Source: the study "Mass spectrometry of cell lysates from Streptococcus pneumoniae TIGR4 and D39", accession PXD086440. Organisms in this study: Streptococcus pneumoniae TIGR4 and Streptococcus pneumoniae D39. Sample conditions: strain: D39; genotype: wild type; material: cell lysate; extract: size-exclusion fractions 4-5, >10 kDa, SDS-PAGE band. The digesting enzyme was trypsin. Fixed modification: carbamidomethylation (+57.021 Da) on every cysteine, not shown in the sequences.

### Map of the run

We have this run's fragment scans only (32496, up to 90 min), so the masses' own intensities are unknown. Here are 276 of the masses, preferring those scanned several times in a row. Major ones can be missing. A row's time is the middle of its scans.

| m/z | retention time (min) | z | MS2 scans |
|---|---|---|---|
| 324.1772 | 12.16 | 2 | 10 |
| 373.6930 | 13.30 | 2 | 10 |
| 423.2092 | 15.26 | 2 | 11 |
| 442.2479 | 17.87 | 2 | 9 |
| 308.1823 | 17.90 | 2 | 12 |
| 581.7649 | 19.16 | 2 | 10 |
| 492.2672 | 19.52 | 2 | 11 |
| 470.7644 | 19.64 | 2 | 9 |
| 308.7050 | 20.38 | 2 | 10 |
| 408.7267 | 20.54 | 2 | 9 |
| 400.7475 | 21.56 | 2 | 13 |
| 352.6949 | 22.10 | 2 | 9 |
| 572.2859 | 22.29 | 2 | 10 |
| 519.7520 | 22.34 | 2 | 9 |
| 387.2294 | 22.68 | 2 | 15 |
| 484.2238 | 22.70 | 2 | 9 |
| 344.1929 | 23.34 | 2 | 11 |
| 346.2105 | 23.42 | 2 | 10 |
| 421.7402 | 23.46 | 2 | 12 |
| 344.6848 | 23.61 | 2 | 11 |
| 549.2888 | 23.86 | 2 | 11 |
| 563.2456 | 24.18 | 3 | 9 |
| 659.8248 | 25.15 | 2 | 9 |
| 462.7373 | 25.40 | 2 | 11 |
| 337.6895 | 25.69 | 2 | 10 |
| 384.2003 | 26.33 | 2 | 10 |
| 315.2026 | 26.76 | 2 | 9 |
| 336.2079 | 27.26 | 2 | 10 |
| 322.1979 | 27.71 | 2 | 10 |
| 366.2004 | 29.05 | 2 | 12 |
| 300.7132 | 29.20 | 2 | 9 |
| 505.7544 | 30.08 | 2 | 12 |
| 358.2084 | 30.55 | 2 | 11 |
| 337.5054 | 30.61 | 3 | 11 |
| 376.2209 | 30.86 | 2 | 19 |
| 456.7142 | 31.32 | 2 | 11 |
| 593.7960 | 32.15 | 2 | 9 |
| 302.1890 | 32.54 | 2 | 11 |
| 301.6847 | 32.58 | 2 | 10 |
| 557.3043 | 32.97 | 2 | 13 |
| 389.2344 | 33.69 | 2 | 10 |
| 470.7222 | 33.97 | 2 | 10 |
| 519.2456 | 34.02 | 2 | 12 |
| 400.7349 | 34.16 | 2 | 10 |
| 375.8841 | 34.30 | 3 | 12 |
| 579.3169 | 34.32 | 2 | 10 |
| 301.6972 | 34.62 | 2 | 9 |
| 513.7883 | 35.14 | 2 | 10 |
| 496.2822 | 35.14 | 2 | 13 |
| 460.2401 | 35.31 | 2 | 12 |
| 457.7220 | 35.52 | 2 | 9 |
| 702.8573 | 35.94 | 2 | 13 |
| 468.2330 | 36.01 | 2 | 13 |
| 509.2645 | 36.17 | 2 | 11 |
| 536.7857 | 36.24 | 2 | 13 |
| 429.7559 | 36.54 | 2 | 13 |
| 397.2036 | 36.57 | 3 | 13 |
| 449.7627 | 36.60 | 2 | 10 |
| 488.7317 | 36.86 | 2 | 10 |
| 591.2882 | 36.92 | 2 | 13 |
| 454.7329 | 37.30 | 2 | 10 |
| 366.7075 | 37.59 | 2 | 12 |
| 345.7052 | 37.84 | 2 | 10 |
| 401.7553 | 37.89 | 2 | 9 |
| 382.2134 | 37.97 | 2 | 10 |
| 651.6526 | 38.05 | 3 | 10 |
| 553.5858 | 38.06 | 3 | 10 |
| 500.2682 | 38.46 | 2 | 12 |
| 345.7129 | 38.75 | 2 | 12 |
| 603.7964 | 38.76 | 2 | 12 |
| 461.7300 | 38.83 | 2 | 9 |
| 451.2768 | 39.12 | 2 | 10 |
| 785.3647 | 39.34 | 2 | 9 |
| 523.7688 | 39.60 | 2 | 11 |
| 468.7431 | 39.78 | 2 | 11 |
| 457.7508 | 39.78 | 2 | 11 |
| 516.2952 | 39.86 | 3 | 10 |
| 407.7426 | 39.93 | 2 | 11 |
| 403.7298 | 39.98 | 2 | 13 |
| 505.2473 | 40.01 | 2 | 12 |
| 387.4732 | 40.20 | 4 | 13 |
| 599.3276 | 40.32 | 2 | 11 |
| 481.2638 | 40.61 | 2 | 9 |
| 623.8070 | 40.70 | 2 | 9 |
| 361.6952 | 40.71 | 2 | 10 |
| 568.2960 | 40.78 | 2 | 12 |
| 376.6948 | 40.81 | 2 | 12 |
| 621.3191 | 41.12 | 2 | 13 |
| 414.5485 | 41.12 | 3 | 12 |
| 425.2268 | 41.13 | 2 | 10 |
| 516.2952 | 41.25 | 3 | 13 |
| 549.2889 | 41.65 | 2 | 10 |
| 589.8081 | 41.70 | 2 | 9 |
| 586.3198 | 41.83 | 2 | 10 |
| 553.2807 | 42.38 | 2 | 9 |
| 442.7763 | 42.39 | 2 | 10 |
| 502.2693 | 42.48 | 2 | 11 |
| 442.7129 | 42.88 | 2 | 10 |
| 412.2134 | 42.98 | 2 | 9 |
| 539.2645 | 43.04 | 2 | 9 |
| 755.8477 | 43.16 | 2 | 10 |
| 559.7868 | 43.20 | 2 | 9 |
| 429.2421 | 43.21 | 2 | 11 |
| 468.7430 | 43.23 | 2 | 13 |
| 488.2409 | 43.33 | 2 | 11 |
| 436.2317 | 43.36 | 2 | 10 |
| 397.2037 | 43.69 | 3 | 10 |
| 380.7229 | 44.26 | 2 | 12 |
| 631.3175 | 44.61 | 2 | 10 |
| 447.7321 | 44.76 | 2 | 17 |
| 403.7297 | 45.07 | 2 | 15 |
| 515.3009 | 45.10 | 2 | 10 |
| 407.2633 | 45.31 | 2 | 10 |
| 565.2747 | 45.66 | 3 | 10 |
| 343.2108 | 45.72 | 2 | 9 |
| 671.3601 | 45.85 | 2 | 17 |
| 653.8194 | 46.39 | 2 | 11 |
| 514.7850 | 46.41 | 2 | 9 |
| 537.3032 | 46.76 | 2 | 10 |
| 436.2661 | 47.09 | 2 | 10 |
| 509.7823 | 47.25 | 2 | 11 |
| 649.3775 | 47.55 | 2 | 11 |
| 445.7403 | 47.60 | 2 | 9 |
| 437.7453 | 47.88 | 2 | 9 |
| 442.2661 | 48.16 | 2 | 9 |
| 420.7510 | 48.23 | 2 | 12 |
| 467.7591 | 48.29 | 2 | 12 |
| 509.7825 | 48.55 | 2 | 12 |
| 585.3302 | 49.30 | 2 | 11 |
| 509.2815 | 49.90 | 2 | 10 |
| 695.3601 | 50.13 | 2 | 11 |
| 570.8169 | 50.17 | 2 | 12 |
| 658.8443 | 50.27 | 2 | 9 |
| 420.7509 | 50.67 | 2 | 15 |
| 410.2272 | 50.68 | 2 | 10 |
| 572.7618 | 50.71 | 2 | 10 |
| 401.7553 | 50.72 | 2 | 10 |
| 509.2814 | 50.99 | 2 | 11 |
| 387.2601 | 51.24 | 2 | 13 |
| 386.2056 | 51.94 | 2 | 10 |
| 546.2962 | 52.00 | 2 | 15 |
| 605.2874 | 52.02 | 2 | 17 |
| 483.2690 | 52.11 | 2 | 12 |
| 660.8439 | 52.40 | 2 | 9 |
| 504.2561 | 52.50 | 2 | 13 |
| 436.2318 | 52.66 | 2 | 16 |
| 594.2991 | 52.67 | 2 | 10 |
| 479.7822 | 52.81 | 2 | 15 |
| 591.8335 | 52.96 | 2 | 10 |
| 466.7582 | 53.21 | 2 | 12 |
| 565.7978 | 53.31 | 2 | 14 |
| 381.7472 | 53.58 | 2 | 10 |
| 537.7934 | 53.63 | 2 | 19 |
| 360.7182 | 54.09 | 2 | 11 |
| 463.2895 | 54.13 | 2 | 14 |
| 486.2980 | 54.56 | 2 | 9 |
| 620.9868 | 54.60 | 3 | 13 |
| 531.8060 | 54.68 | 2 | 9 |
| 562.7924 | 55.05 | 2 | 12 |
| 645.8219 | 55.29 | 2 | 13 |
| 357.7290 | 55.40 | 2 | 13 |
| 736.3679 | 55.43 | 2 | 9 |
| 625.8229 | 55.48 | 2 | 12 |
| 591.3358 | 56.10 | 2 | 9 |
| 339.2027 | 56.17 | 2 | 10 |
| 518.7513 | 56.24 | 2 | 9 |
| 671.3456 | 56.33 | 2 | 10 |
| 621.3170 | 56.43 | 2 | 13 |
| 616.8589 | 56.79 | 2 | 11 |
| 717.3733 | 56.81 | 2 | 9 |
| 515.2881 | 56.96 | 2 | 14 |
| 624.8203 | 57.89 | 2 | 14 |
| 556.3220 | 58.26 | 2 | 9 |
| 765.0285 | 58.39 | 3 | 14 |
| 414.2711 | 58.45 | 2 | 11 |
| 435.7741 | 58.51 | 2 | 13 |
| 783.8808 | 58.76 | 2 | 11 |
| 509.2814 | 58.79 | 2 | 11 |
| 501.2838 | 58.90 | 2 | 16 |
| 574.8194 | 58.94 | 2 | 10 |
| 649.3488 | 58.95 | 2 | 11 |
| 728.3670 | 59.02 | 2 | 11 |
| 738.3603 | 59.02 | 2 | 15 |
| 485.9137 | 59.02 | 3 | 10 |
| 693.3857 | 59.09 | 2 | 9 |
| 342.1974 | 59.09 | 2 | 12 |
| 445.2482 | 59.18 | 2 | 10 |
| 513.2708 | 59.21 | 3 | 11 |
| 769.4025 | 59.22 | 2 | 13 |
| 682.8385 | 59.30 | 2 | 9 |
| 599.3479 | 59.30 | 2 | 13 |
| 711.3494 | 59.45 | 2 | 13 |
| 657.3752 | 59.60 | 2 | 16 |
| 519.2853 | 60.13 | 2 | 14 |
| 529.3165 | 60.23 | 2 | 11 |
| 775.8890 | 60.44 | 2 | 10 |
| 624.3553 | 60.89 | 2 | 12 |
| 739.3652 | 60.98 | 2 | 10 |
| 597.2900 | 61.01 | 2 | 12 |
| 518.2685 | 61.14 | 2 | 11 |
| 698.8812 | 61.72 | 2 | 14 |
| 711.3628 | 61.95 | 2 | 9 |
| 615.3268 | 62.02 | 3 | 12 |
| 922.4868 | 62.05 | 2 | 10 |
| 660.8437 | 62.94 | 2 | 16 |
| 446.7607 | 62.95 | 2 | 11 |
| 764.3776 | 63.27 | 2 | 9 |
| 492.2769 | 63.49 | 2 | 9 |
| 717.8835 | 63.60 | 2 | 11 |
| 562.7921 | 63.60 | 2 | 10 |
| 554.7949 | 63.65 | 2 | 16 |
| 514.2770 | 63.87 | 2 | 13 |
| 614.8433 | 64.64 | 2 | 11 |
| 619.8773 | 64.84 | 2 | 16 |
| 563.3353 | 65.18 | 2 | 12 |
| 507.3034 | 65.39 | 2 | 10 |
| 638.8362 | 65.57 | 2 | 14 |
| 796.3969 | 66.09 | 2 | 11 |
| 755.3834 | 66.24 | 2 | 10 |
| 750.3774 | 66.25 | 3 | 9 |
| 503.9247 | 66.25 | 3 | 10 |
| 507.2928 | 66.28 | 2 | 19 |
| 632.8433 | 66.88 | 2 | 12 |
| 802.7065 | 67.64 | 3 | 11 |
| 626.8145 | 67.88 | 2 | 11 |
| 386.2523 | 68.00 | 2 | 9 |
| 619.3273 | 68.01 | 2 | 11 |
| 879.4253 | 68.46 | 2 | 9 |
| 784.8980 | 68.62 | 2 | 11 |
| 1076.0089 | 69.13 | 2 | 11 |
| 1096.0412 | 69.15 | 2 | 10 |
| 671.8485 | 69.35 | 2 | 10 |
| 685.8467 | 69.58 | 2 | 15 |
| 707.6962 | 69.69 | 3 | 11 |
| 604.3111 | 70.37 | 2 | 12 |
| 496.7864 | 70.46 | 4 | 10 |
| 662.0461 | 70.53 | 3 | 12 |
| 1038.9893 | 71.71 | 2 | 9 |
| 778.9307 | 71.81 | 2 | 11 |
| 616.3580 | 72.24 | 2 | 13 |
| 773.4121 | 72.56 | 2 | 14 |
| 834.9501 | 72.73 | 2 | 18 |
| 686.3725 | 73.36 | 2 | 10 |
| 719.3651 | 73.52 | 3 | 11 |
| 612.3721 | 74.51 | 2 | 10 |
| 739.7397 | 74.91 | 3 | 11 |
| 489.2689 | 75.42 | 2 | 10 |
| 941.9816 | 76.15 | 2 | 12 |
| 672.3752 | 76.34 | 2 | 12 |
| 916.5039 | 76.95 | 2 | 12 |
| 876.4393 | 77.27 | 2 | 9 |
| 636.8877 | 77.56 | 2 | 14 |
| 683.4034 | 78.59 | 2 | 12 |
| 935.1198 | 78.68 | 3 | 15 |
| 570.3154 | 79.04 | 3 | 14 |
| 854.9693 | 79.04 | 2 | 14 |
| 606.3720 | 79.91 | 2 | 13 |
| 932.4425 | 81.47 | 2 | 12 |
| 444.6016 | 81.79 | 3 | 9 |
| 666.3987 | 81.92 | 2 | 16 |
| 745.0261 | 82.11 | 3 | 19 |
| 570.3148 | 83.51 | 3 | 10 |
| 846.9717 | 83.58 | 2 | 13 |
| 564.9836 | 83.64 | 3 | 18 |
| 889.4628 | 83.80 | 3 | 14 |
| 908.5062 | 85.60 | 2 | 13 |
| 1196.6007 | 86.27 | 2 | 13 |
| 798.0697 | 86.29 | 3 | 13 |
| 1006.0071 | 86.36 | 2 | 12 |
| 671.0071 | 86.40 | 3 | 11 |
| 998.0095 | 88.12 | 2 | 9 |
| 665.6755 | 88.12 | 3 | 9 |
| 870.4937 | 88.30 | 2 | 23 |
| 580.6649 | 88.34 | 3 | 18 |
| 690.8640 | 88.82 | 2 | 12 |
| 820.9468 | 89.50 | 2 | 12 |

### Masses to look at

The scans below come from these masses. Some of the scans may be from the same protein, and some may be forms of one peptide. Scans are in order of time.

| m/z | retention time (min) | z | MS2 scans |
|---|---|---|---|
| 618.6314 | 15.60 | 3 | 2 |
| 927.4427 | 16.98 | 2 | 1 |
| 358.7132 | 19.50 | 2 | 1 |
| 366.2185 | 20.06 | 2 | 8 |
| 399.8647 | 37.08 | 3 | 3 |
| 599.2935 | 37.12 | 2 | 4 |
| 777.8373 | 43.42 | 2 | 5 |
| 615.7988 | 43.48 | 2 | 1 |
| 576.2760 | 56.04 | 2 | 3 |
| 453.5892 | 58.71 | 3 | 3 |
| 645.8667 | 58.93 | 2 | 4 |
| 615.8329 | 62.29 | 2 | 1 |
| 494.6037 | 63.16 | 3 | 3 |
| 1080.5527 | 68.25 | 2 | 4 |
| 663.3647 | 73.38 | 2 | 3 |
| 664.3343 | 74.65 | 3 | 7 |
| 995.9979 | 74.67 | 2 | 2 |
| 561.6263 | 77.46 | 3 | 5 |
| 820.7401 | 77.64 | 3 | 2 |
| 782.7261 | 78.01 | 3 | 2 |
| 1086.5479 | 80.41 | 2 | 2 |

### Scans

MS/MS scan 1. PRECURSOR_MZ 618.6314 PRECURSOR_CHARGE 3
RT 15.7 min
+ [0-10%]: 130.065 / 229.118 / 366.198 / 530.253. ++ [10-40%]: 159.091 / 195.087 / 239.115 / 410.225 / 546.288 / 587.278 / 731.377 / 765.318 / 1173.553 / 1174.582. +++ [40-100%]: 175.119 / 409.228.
Identified fragments:
W immonium 159.091
y1 175.119
int. HG 195.087
int. TH 239.115
y3 409.228
y4 546.288
y10^2 587.278
y6 731.377
y10 1173.553
Best hit: WATHGKPTEDNAHPHR, probability 0.90

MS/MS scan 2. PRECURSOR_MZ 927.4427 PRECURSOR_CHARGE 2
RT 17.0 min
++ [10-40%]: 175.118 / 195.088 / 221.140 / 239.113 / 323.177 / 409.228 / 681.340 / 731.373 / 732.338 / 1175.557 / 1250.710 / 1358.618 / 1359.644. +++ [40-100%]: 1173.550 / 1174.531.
The same neutral mass as scan 1, in a different charge state. Recurring here: scan 1's y1, y3, y6 and y10.
Identified fragments:
y1 175.118
int. HG 195.088
int. TH 239.113
y3 409.228
b6 681.340
y6 731.373
y10 1173.550
Best hit: WATHGKPTEDNAHPHR, probability 0.90

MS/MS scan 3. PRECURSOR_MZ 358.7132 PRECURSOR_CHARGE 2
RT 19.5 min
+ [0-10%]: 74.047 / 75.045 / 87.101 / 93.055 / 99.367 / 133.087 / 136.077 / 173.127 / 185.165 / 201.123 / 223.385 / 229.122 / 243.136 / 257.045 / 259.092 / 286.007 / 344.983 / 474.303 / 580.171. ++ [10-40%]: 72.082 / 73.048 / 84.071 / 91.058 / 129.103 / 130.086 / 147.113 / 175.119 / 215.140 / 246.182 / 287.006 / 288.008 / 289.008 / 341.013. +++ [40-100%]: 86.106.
Identified fragments: no assignments
Best hit: unassigned

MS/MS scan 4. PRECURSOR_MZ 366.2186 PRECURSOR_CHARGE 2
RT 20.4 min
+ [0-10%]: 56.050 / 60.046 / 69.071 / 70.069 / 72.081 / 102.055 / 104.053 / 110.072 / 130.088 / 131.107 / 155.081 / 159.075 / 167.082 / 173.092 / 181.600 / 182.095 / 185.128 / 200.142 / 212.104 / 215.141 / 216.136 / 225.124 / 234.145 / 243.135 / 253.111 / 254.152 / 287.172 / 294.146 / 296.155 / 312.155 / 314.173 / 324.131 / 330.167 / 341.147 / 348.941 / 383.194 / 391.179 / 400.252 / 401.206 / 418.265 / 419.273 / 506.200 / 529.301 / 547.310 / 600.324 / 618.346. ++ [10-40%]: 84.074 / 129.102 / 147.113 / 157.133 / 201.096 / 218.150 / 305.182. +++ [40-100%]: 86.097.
Identified fragments:
S immonium 60.046
L/I immonium 86.097
E immonium 102.055
y1-18 129.102
y1-17 130.088
y1 147.113
a2 157.133
int. SA 159.075
b2 185.128
int. EL-28 215.141
y2 218.150
int. EL-18 225.124
int. EL 243.135
y3-18 287.172
y3 305.182
int. ELS-18 312.155
b3 314.173
int. ELS 330.167
y4-18 400.252
int. AELS 401.206
y4 418.265
y5-18 529.301
y5 547.310
y6 618.346
Best hit: IAELSAK, probability 0.99

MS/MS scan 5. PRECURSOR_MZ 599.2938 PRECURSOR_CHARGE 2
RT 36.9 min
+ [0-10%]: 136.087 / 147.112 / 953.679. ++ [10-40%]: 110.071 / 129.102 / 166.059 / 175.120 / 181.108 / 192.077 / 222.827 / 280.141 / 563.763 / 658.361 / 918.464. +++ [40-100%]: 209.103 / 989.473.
Identified fragments:
H immonium 110.071
y1 175.120
a2 181.108
b2 209.103
b3 280.141
y5 658.361
y7 918.464
y8 989.473
Best hit: AHAEMQNIQR, probability 0.90

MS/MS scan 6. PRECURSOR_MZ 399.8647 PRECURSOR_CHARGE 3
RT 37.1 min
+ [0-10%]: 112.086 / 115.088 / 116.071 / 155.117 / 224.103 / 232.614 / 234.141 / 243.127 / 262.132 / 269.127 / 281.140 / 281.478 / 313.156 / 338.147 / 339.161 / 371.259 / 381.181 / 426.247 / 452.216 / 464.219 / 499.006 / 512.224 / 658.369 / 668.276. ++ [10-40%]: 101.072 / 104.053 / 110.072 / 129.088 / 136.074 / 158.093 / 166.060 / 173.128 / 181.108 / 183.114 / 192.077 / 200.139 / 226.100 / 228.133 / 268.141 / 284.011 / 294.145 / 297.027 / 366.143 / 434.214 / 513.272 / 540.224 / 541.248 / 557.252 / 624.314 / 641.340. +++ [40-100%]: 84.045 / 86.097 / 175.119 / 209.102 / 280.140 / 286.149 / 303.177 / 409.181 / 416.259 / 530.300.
Same neutral mass as scan 5, in a different charge state and at about the same time. The peaks in common include scan 5's b2, b3, y1 and y5.
Identified fragments:
E-18 immonium 84.045
L/I immonium 86.097
Q immonium 101.072
M immonium 104.053
H immonium 110.072
R-17 immonium 112.086
y1-17 158.093
y1 175.119
a2 181.108
int. NI-28 200.139
b2 209.102
int. NI 228.133
b3-18 262.132
b3 280.140
y2-17 286.149
y2 303.177
int. HAE 338.147
b4 409.181
y3 416.259
a5 512.224
y4-17 513.272
y4 530.300
b5 540.224
y5-17 641.340
y5 658.369
b6 668.276
Best hit: AHAEMQNIQR, probability 0.99

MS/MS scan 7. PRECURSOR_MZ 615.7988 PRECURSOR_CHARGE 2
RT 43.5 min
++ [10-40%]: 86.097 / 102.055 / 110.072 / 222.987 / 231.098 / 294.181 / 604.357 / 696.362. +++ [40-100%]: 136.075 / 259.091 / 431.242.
Identified fragments:
L/I immonium 86.097
a1 102.055
H immonium 110.072
Y immonium 136.075
a2 231.098
b2 259.091
y2 294.181
y3 431.242
y6 696.362
Best hit: EEYLAGHHFK, probability 0.90

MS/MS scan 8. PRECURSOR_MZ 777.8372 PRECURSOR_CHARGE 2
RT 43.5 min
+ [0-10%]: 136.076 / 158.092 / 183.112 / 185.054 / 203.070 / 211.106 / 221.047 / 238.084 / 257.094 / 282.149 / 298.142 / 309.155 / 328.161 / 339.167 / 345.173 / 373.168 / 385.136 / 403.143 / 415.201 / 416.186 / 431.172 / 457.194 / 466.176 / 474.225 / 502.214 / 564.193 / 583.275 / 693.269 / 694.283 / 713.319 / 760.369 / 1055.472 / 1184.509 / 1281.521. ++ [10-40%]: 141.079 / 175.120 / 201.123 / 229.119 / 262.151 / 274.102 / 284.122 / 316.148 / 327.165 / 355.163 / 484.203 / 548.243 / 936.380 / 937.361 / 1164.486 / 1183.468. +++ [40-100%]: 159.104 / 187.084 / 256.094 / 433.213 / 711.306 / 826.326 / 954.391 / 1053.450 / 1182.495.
Identified fragments:
Y immonium 136.076
y1-17 158.092
y1 175.120
int. VE-28 201.123
int. VE-18 211.106
int. VE 229.119
b3-18 256.094
y2 262.151
b3 274.102
int. SVE 316.148
b4-18 355.163
b4 373.168
y4-18 415.201
y4-17 416.186
y4 433.213
b5-18 484.203
b5 502.214
y5 548.243
b6-18 583.275
y6-17 694.283
y6 711.306
y7 826.326
y8-18 936.380
y8-17 937.361
y8 954.391
y9 1053.450
y10-18 1164.486
y10 1182.495
Best hit: ADSVEVQDYDGNSR, probability 0.99

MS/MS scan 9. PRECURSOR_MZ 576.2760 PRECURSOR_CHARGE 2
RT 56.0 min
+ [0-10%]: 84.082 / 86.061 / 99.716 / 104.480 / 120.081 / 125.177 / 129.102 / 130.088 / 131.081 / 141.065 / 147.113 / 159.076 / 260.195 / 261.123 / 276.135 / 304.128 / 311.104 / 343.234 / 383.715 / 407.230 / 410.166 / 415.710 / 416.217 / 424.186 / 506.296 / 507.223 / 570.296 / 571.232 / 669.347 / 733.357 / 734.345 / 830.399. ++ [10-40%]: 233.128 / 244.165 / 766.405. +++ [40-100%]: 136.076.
Identified fragments:
K-17 immonium 84.082
y1-18 129.102
y1-17 130.088
a2 131.081
Y immonium 136.076
b2-18 141.065
y1 147.113
b2 159.076
int. YP-28 233.128
y2 260.195
int. YP 261.123
b3-18 304.128
int. YM[+15.9949] 311.104
y3-64 343.234
y3 407.230
y6^2 415.710
int. YPY 424.186
y4-64 506.296
y4 570.296
y5 733.357
y6 830.399
Best hit: GTYPYYM[+15.9949]LK, probability 0.99

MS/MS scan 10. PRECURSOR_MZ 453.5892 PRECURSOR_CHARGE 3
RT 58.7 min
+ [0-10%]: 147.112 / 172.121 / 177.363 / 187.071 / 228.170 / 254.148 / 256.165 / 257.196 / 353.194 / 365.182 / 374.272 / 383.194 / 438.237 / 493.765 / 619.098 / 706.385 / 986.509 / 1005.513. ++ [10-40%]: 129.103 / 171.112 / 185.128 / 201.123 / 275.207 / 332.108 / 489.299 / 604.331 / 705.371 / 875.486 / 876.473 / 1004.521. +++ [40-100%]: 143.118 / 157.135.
Identified fragments:
y1-18 129.103
int. AV-28 143.118
y1 147.112
a2 157.135
int. AV 171.112
b2 185.128
int. EG 187.071
a3 228.170
b3 256.165
y2-18 257.196
y2 275.207
int. TDD 332.108
y6^2 353.194
y3 374.272
y8^2 438.237
y4 489.299
y9-18^2 493.765
y5 604.331
y6 705.371
y8 875.486
y9-18 986.509
y9 1004.521
Best hit: ALAVEGLTDDVKK, probability 0.99

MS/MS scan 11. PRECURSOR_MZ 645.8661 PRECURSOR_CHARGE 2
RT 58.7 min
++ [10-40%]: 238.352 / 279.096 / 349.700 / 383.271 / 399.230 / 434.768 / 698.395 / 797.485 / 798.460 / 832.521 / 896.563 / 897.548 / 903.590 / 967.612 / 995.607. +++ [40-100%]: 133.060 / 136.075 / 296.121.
Identified fragments:
y1 133.060
Y immonium 136.075
y2-17 279.096
y2 296.121
b6^2 349.700
b3 383.271
b7^2 399.230
b6 698.395
b7 797.485
b9 995.607
Best hit: ILRPAM[+15.9949]VVVYN, probability 0.99

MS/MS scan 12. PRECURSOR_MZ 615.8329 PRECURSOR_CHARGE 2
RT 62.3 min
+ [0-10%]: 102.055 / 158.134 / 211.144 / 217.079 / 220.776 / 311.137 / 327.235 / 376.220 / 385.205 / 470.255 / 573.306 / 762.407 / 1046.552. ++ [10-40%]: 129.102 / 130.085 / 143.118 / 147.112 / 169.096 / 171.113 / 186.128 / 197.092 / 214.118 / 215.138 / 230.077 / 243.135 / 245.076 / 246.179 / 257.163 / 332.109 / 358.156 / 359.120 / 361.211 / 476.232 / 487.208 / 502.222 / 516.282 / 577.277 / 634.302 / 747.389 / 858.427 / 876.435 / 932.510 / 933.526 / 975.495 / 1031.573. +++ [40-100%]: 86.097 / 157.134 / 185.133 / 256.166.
Relative to scan 10, this peptide measures about 128.09 Da lighter. Shared peaks include that scan's b3 and y1. Shifted by that mass: scan 10's y3 to 246.179 (y2 here), y4 to 361.211 (y3 here), y5 to 476.232 (y4 here), y6 to 577.277 (y5 here), y8 to 747.389 (y7 here).
Identified fragments:
L/I immonium 86.097
E immonium 102.055
y1-18 129.102
y1-17 130.085
y1 147.112
a2 157.134
y2 246.179
b3 256.166
int. TDD 332.109
y3 361.211
y4 476.232
y5 577.277
y7 747.389
y8-18 858.427
y8 876.435
y9 975.495
y10 1046.552
Best hit: ALAVEGLTDDVK, probability 0.99
Probably mixed in: VNDEIEIVGIKEETQK, charge 3, m/z 615.33; its peaks: b2 214.118, y3 376.220, y5 634.302, y8 932.510, y9 1031.573

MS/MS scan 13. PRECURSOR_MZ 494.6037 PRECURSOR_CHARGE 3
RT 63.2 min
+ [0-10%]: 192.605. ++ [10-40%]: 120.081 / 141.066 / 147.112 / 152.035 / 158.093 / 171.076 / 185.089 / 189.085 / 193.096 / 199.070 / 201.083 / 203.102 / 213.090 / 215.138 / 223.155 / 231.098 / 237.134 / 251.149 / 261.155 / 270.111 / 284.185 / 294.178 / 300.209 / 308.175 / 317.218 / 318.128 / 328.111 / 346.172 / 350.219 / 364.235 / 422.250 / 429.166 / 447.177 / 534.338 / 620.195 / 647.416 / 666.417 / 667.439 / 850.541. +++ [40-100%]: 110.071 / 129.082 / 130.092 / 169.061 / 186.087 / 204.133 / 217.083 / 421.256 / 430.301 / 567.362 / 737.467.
Identified fragments:
H immonium 110.071
y1 147.112
a2 158.093
b2-17 169.061
b2 186.087
int. TD-28 189.085
int. TD-18 199.070
int. TE-28 203.102
y2 204.133
int. TD 217.083
int. HL-28 223.155
int. TE 231.098
int. VH 237.134
int. HL 251.149
b3-17 270.111
y5^2 284.185
y3 317.218
int. TDT 318.128
int. VHL 350.219
int. HLI 364.235
int. IAVH 421.256
y4 430.301
y5 567.362
y7 737.467
y8 850.541
Best hit: GQTDTEIAVHLIGK, probability 0.99

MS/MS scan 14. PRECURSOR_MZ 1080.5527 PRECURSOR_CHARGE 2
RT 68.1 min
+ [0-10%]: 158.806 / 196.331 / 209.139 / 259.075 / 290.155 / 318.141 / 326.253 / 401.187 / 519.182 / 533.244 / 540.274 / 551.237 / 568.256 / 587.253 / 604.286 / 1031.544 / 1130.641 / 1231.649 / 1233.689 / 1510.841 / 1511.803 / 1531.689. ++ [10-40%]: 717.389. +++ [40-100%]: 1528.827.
Identified fragments:
b5 519.182
y7 717.389
y10 1031.544
y12 1231.649
y15-18 1510.841
y15-17 1511.803
y15 1528.827
Best hit: ANEM[+15.9949]GIPSLTVTNVPGSTLSR, probability 0.90

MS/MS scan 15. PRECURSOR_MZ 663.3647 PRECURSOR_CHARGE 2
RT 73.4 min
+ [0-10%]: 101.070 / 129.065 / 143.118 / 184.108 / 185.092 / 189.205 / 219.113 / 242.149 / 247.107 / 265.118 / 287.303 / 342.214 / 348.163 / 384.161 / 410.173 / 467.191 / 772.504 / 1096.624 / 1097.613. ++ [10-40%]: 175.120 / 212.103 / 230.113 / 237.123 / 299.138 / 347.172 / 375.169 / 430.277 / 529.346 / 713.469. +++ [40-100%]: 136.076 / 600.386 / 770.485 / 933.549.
Identified fragments:
a2 101.070
b2 129.065
Y immonium 136.076
y1 175.120
b3-18 212.103
b3 230.113
int. TY-28 237.123
int. GIA 242.149
int. TY-18 247.107
int. TY 265.118
y3-17 342.214
b4-18 375.169
y4 430.277
y5 529.346
y6 600.386
y7 713.469
y8 770.485
y9 933.549
y10 1096.624
Best hit: GATYYGIAVALAR, probability 0.99

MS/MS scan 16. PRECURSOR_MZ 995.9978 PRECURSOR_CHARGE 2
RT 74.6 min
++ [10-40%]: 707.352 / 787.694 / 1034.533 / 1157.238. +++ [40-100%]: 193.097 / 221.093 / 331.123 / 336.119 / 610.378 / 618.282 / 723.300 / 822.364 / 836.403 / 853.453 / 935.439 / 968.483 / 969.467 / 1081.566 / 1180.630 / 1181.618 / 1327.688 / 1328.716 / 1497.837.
Identified fragments:
a2 193.097
b2 221.093
int. DSAG 331.123
b3 336.119
y5 610.378
y8 853.453
y9 968.483
y10 1081.566
y11 1180.630
y12 1327.688
Best hit: GYDSAGIFVLDGADNHLVK, probability 0.90

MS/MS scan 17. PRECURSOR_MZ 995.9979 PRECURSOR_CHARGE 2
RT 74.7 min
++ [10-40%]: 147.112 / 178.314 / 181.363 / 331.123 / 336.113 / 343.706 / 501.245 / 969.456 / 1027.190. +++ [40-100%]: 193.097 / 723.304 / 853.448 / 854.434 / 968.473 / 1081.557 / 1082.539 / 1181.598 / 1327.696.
Same precursor as scan 16 and at about the same time. Recurring here: that scan's b3, y8, y9, y10 and y12.
Identified fragments:
y1 147.112
a2 193.097
int. DSAG 331.123
b3 336.113
y8 853.448
y9 968.473
y10 1081.557
y12 1327.696
Best hit: GYDSAGIFVLDGADNHLVK, probability 0.90

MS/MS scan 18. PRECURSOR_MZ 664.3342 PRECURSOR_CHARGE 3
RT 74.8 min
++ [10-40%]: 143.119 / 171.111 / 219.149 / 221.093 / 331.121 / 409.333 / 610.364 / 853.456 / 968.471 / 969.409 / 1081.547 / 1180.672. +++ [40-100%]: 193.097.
Same neutral mass as scan 16, at another charge and at about the same time. The peaks in common include scan 16's b2, y5, y8, y9 and y10.
Identified fragments:
int. GI-28 143.119
int. GI 171.111
a2 193.097
b2 221.093
int. DSAG 331.121
y5 610.364
y8 853.456
y9 968.471
y10 1081.547
Best hit: GYDSAGIFVLDGADNHLVK, probability 0.90

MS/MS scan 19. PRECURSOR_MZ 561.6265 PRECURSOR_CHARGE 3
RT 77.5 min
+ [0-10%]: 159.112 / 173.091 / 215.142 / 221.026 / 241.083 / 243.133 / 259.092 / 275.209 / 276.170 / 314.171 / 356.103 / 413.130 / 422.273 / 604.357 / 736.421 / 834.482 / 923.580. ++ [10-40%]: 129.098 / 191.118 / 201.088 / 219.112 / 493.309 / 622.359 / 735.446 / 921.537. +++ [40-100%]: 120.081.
Identified fragments:
F immonium 120.081
int. AE-28 173.091
a2 191.118
int. AE 201.088
b2 219.112
int. EE-18 241.083
int. LE 243.133
int. EE 259.092
y2 275.209
int. FK 276.170
int. LEA 314.171
y3 422.273
y4 493.309
y5 622.359
y6 735.446
y8 921.537
Best hit: FAEEDGLSVLEAFKK, probability 0.99

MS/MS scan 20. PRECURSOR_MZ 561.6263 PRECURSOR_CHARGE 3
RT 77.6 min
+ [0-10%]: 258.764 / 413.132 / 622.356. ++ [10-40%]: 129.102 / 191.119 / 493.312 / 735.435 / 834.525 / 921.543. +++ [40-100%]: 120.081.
Same precursor as scan 19 and at about the same time. Recurring here: that scan's y4, y5, y6 and y8.
Identified fragments:
F immonium 120.081
y1-18 129.102
a2 191.119
y4 493.312
y5 622.356
y6 735.435
y8 921.543
Best hit: FAEEDGLSVLEAFKK, probability 0.90

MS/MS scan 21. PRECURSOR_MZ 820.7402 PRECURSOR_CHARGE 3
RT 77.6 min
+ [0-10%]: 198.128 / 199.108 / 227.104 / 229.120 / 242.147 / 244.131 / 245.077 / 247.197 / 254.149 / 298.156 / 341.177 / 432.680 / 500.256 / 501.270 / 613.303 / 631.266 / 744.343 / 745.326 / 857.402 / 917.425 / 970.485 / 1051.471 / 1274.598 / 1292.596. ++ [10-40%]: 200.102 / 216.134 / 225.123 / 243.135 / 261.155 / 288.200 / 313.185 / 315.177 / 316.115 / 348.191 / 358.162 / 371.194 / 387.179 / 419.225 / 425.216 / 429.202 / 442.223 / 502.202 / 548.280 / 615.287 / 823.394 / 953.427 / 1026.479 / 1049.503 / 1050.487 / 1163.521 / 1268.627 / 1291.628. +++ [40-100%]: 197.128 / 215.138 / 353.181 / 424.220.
Identified fragments:
int. PE-28 199.108
int. QA 200.102
a2 215.138
int. SK 216.134
b2-18 225.123
int. PE 227.104
int. ID 229.120
b2 243.135
y2-17 244.131
int. DE 245.077
y2 261.155
int. LQA 313.185
int. DEA 316.115
y3 348.191
b3-18 353.181
int. IDE 358.162
b3 371.194
y4 419.225
b4-18 424.220
b4 442.223
y7 823.394
y9 1049.503
y10 1163.521
y11-17 1274.598
y11 1291.628
Best hit: ELQAIIDEAWKNPEFQEASKN, probability 0.99

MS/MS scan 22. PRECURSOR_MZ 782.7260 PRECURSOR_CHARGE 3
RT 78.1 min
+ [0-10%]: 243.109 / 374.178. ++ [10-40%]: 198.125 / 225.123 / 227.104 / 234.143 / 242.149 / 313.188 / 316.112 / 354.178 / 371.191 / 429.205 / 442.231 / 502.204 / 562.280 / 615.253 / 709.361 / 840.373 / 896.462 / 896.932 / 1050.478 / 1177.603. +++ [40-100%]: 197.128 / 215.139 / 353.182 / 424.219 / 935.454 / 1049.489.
Against scan 21, this peptide measures about 114.04 Da lighter. Recurring here: that scan's b3 and b4. Moved by the same mass: scan 21's y3 to 234.143 (y2 here), y7 to 709.361 (y6 here), y9 to 935.454 (y8 here), y10 to 1049.489 (y9 here), y11 to 1177.603 (y10 here).
Identified fragments:
a2 215.139
b2-18 225.123
int. PE 227.104
y2 234.143
int. LQ 242.149
int. LQA 313.188
int. DEA 316.112
b3-18 353.182
b3 371.191
b4-18 424.219
b4 442.231
y5 562.280
y6 709.361
y8 935.454
y9 1049.489
y10 1177.603
Best hit: ELQAIIDEAWKNPEFQEASK, probability 0.90

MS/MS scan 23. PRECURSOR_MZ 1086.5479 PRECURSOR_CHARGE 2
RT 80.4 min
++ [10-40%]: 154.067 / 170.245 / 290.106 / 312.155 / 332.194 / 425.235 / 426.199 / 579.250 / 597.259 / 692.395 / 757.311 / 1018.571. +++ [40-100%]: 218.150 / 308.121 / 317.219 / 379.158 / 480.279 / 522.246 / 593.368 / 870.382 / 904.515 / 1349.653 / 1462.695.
Identified fragments:
y2 218.150
b3 308.121
int. PDV 312.155
y3 317.219
int. FAL 332.194
b4 379.158
int. NPDV 426.199
y4 480.279
b6-18 579.250
y5 593.368
b6 597.259
y8 904.515
y9 1018.571
y12 1349.653
Best hit: GSYAFALIDSENPDVIYVAK, probability 0.99

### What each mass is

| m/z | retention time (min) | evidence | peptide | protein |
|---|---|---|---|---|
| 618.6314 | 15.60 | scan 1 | WATHGKPTEDNAHPHR | glmS |
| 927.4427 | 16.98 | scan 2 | WATHGKPTEDNAHPHR | glmS |
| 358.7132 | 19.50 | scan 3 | unknown | - |
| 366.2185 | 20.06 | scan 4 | IAELSAK | glmS |
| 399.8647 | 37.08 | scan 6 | AHAEMQNIQR | grpE |
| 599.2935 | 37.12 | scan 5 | AHAEMQNIQR | grpE |
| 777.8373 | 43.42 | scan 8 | ADSVEVQDYDGNSR | a variant or close relative of glmS |
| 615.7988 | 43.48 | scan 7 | EEYLAGHHFK | glmS |
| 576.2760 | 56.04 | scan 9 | GTYPYYM[+15.9949]LK | glmS |
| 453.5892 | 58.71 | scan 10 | ALAVEGLTDDVKK | grpE |
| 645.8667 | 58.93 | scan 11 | ILRPAM[+15.9949]VVVYN | grpE |
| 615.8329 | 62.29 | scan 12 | ALAVEGLTDDVK | grpE |
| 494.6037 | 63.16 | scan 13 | GQTDTEIAVHLIGK | glmS |
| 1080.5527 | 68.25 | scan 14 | ANEM[+15.9949]GIPSLTVTNVPGSTLSR | glmS |
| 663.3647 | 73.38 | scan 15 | GATYYGIAVALAR | ldh |
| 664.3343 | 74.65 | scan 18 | GYDSAGIFVLDGADNHLVK | glmS |
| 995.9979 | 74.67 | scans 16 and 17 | GYDSAGIFVLDGADNHLVK | glmS |
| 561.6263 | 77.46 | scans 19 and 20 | FAEEDGLSVLEAFKK | a variant or close relative of glmS |
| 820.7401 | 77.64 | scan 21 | ELQAIIDEAWKNPEFQEASKN | ldh |
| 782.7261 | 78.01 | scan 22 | ELQAIIDEAWKNPEFQEASK | ldh |
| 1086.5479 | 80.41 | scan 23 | GSYAFALIDSENPDVIYVAK | a variant or close relative of glmS |

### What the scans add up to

- Scans 1, 2, 4, 7, 8, 9, 13, 14, 16, 17, 18, 19, 20 and 23: 10 peptides of Glutamine--fructose-6-phosphate aminotransferase [isomerizing] (glmS, Q97SQ9) or of its close relatives.
- Scans 5, 6, 10, 11 and 12: 4 peptides of Protein GrpE (grpE, Q97S73). These scans cover residues 49-58, 89-101 and 164-174 of its 174 residues.
- Scans 15, 21 and 22: 3 peptides of L-lactate dehydrogenase (ldh, Q04K99). These scans cover residues 233-245 and 308-328 of its 328 residues.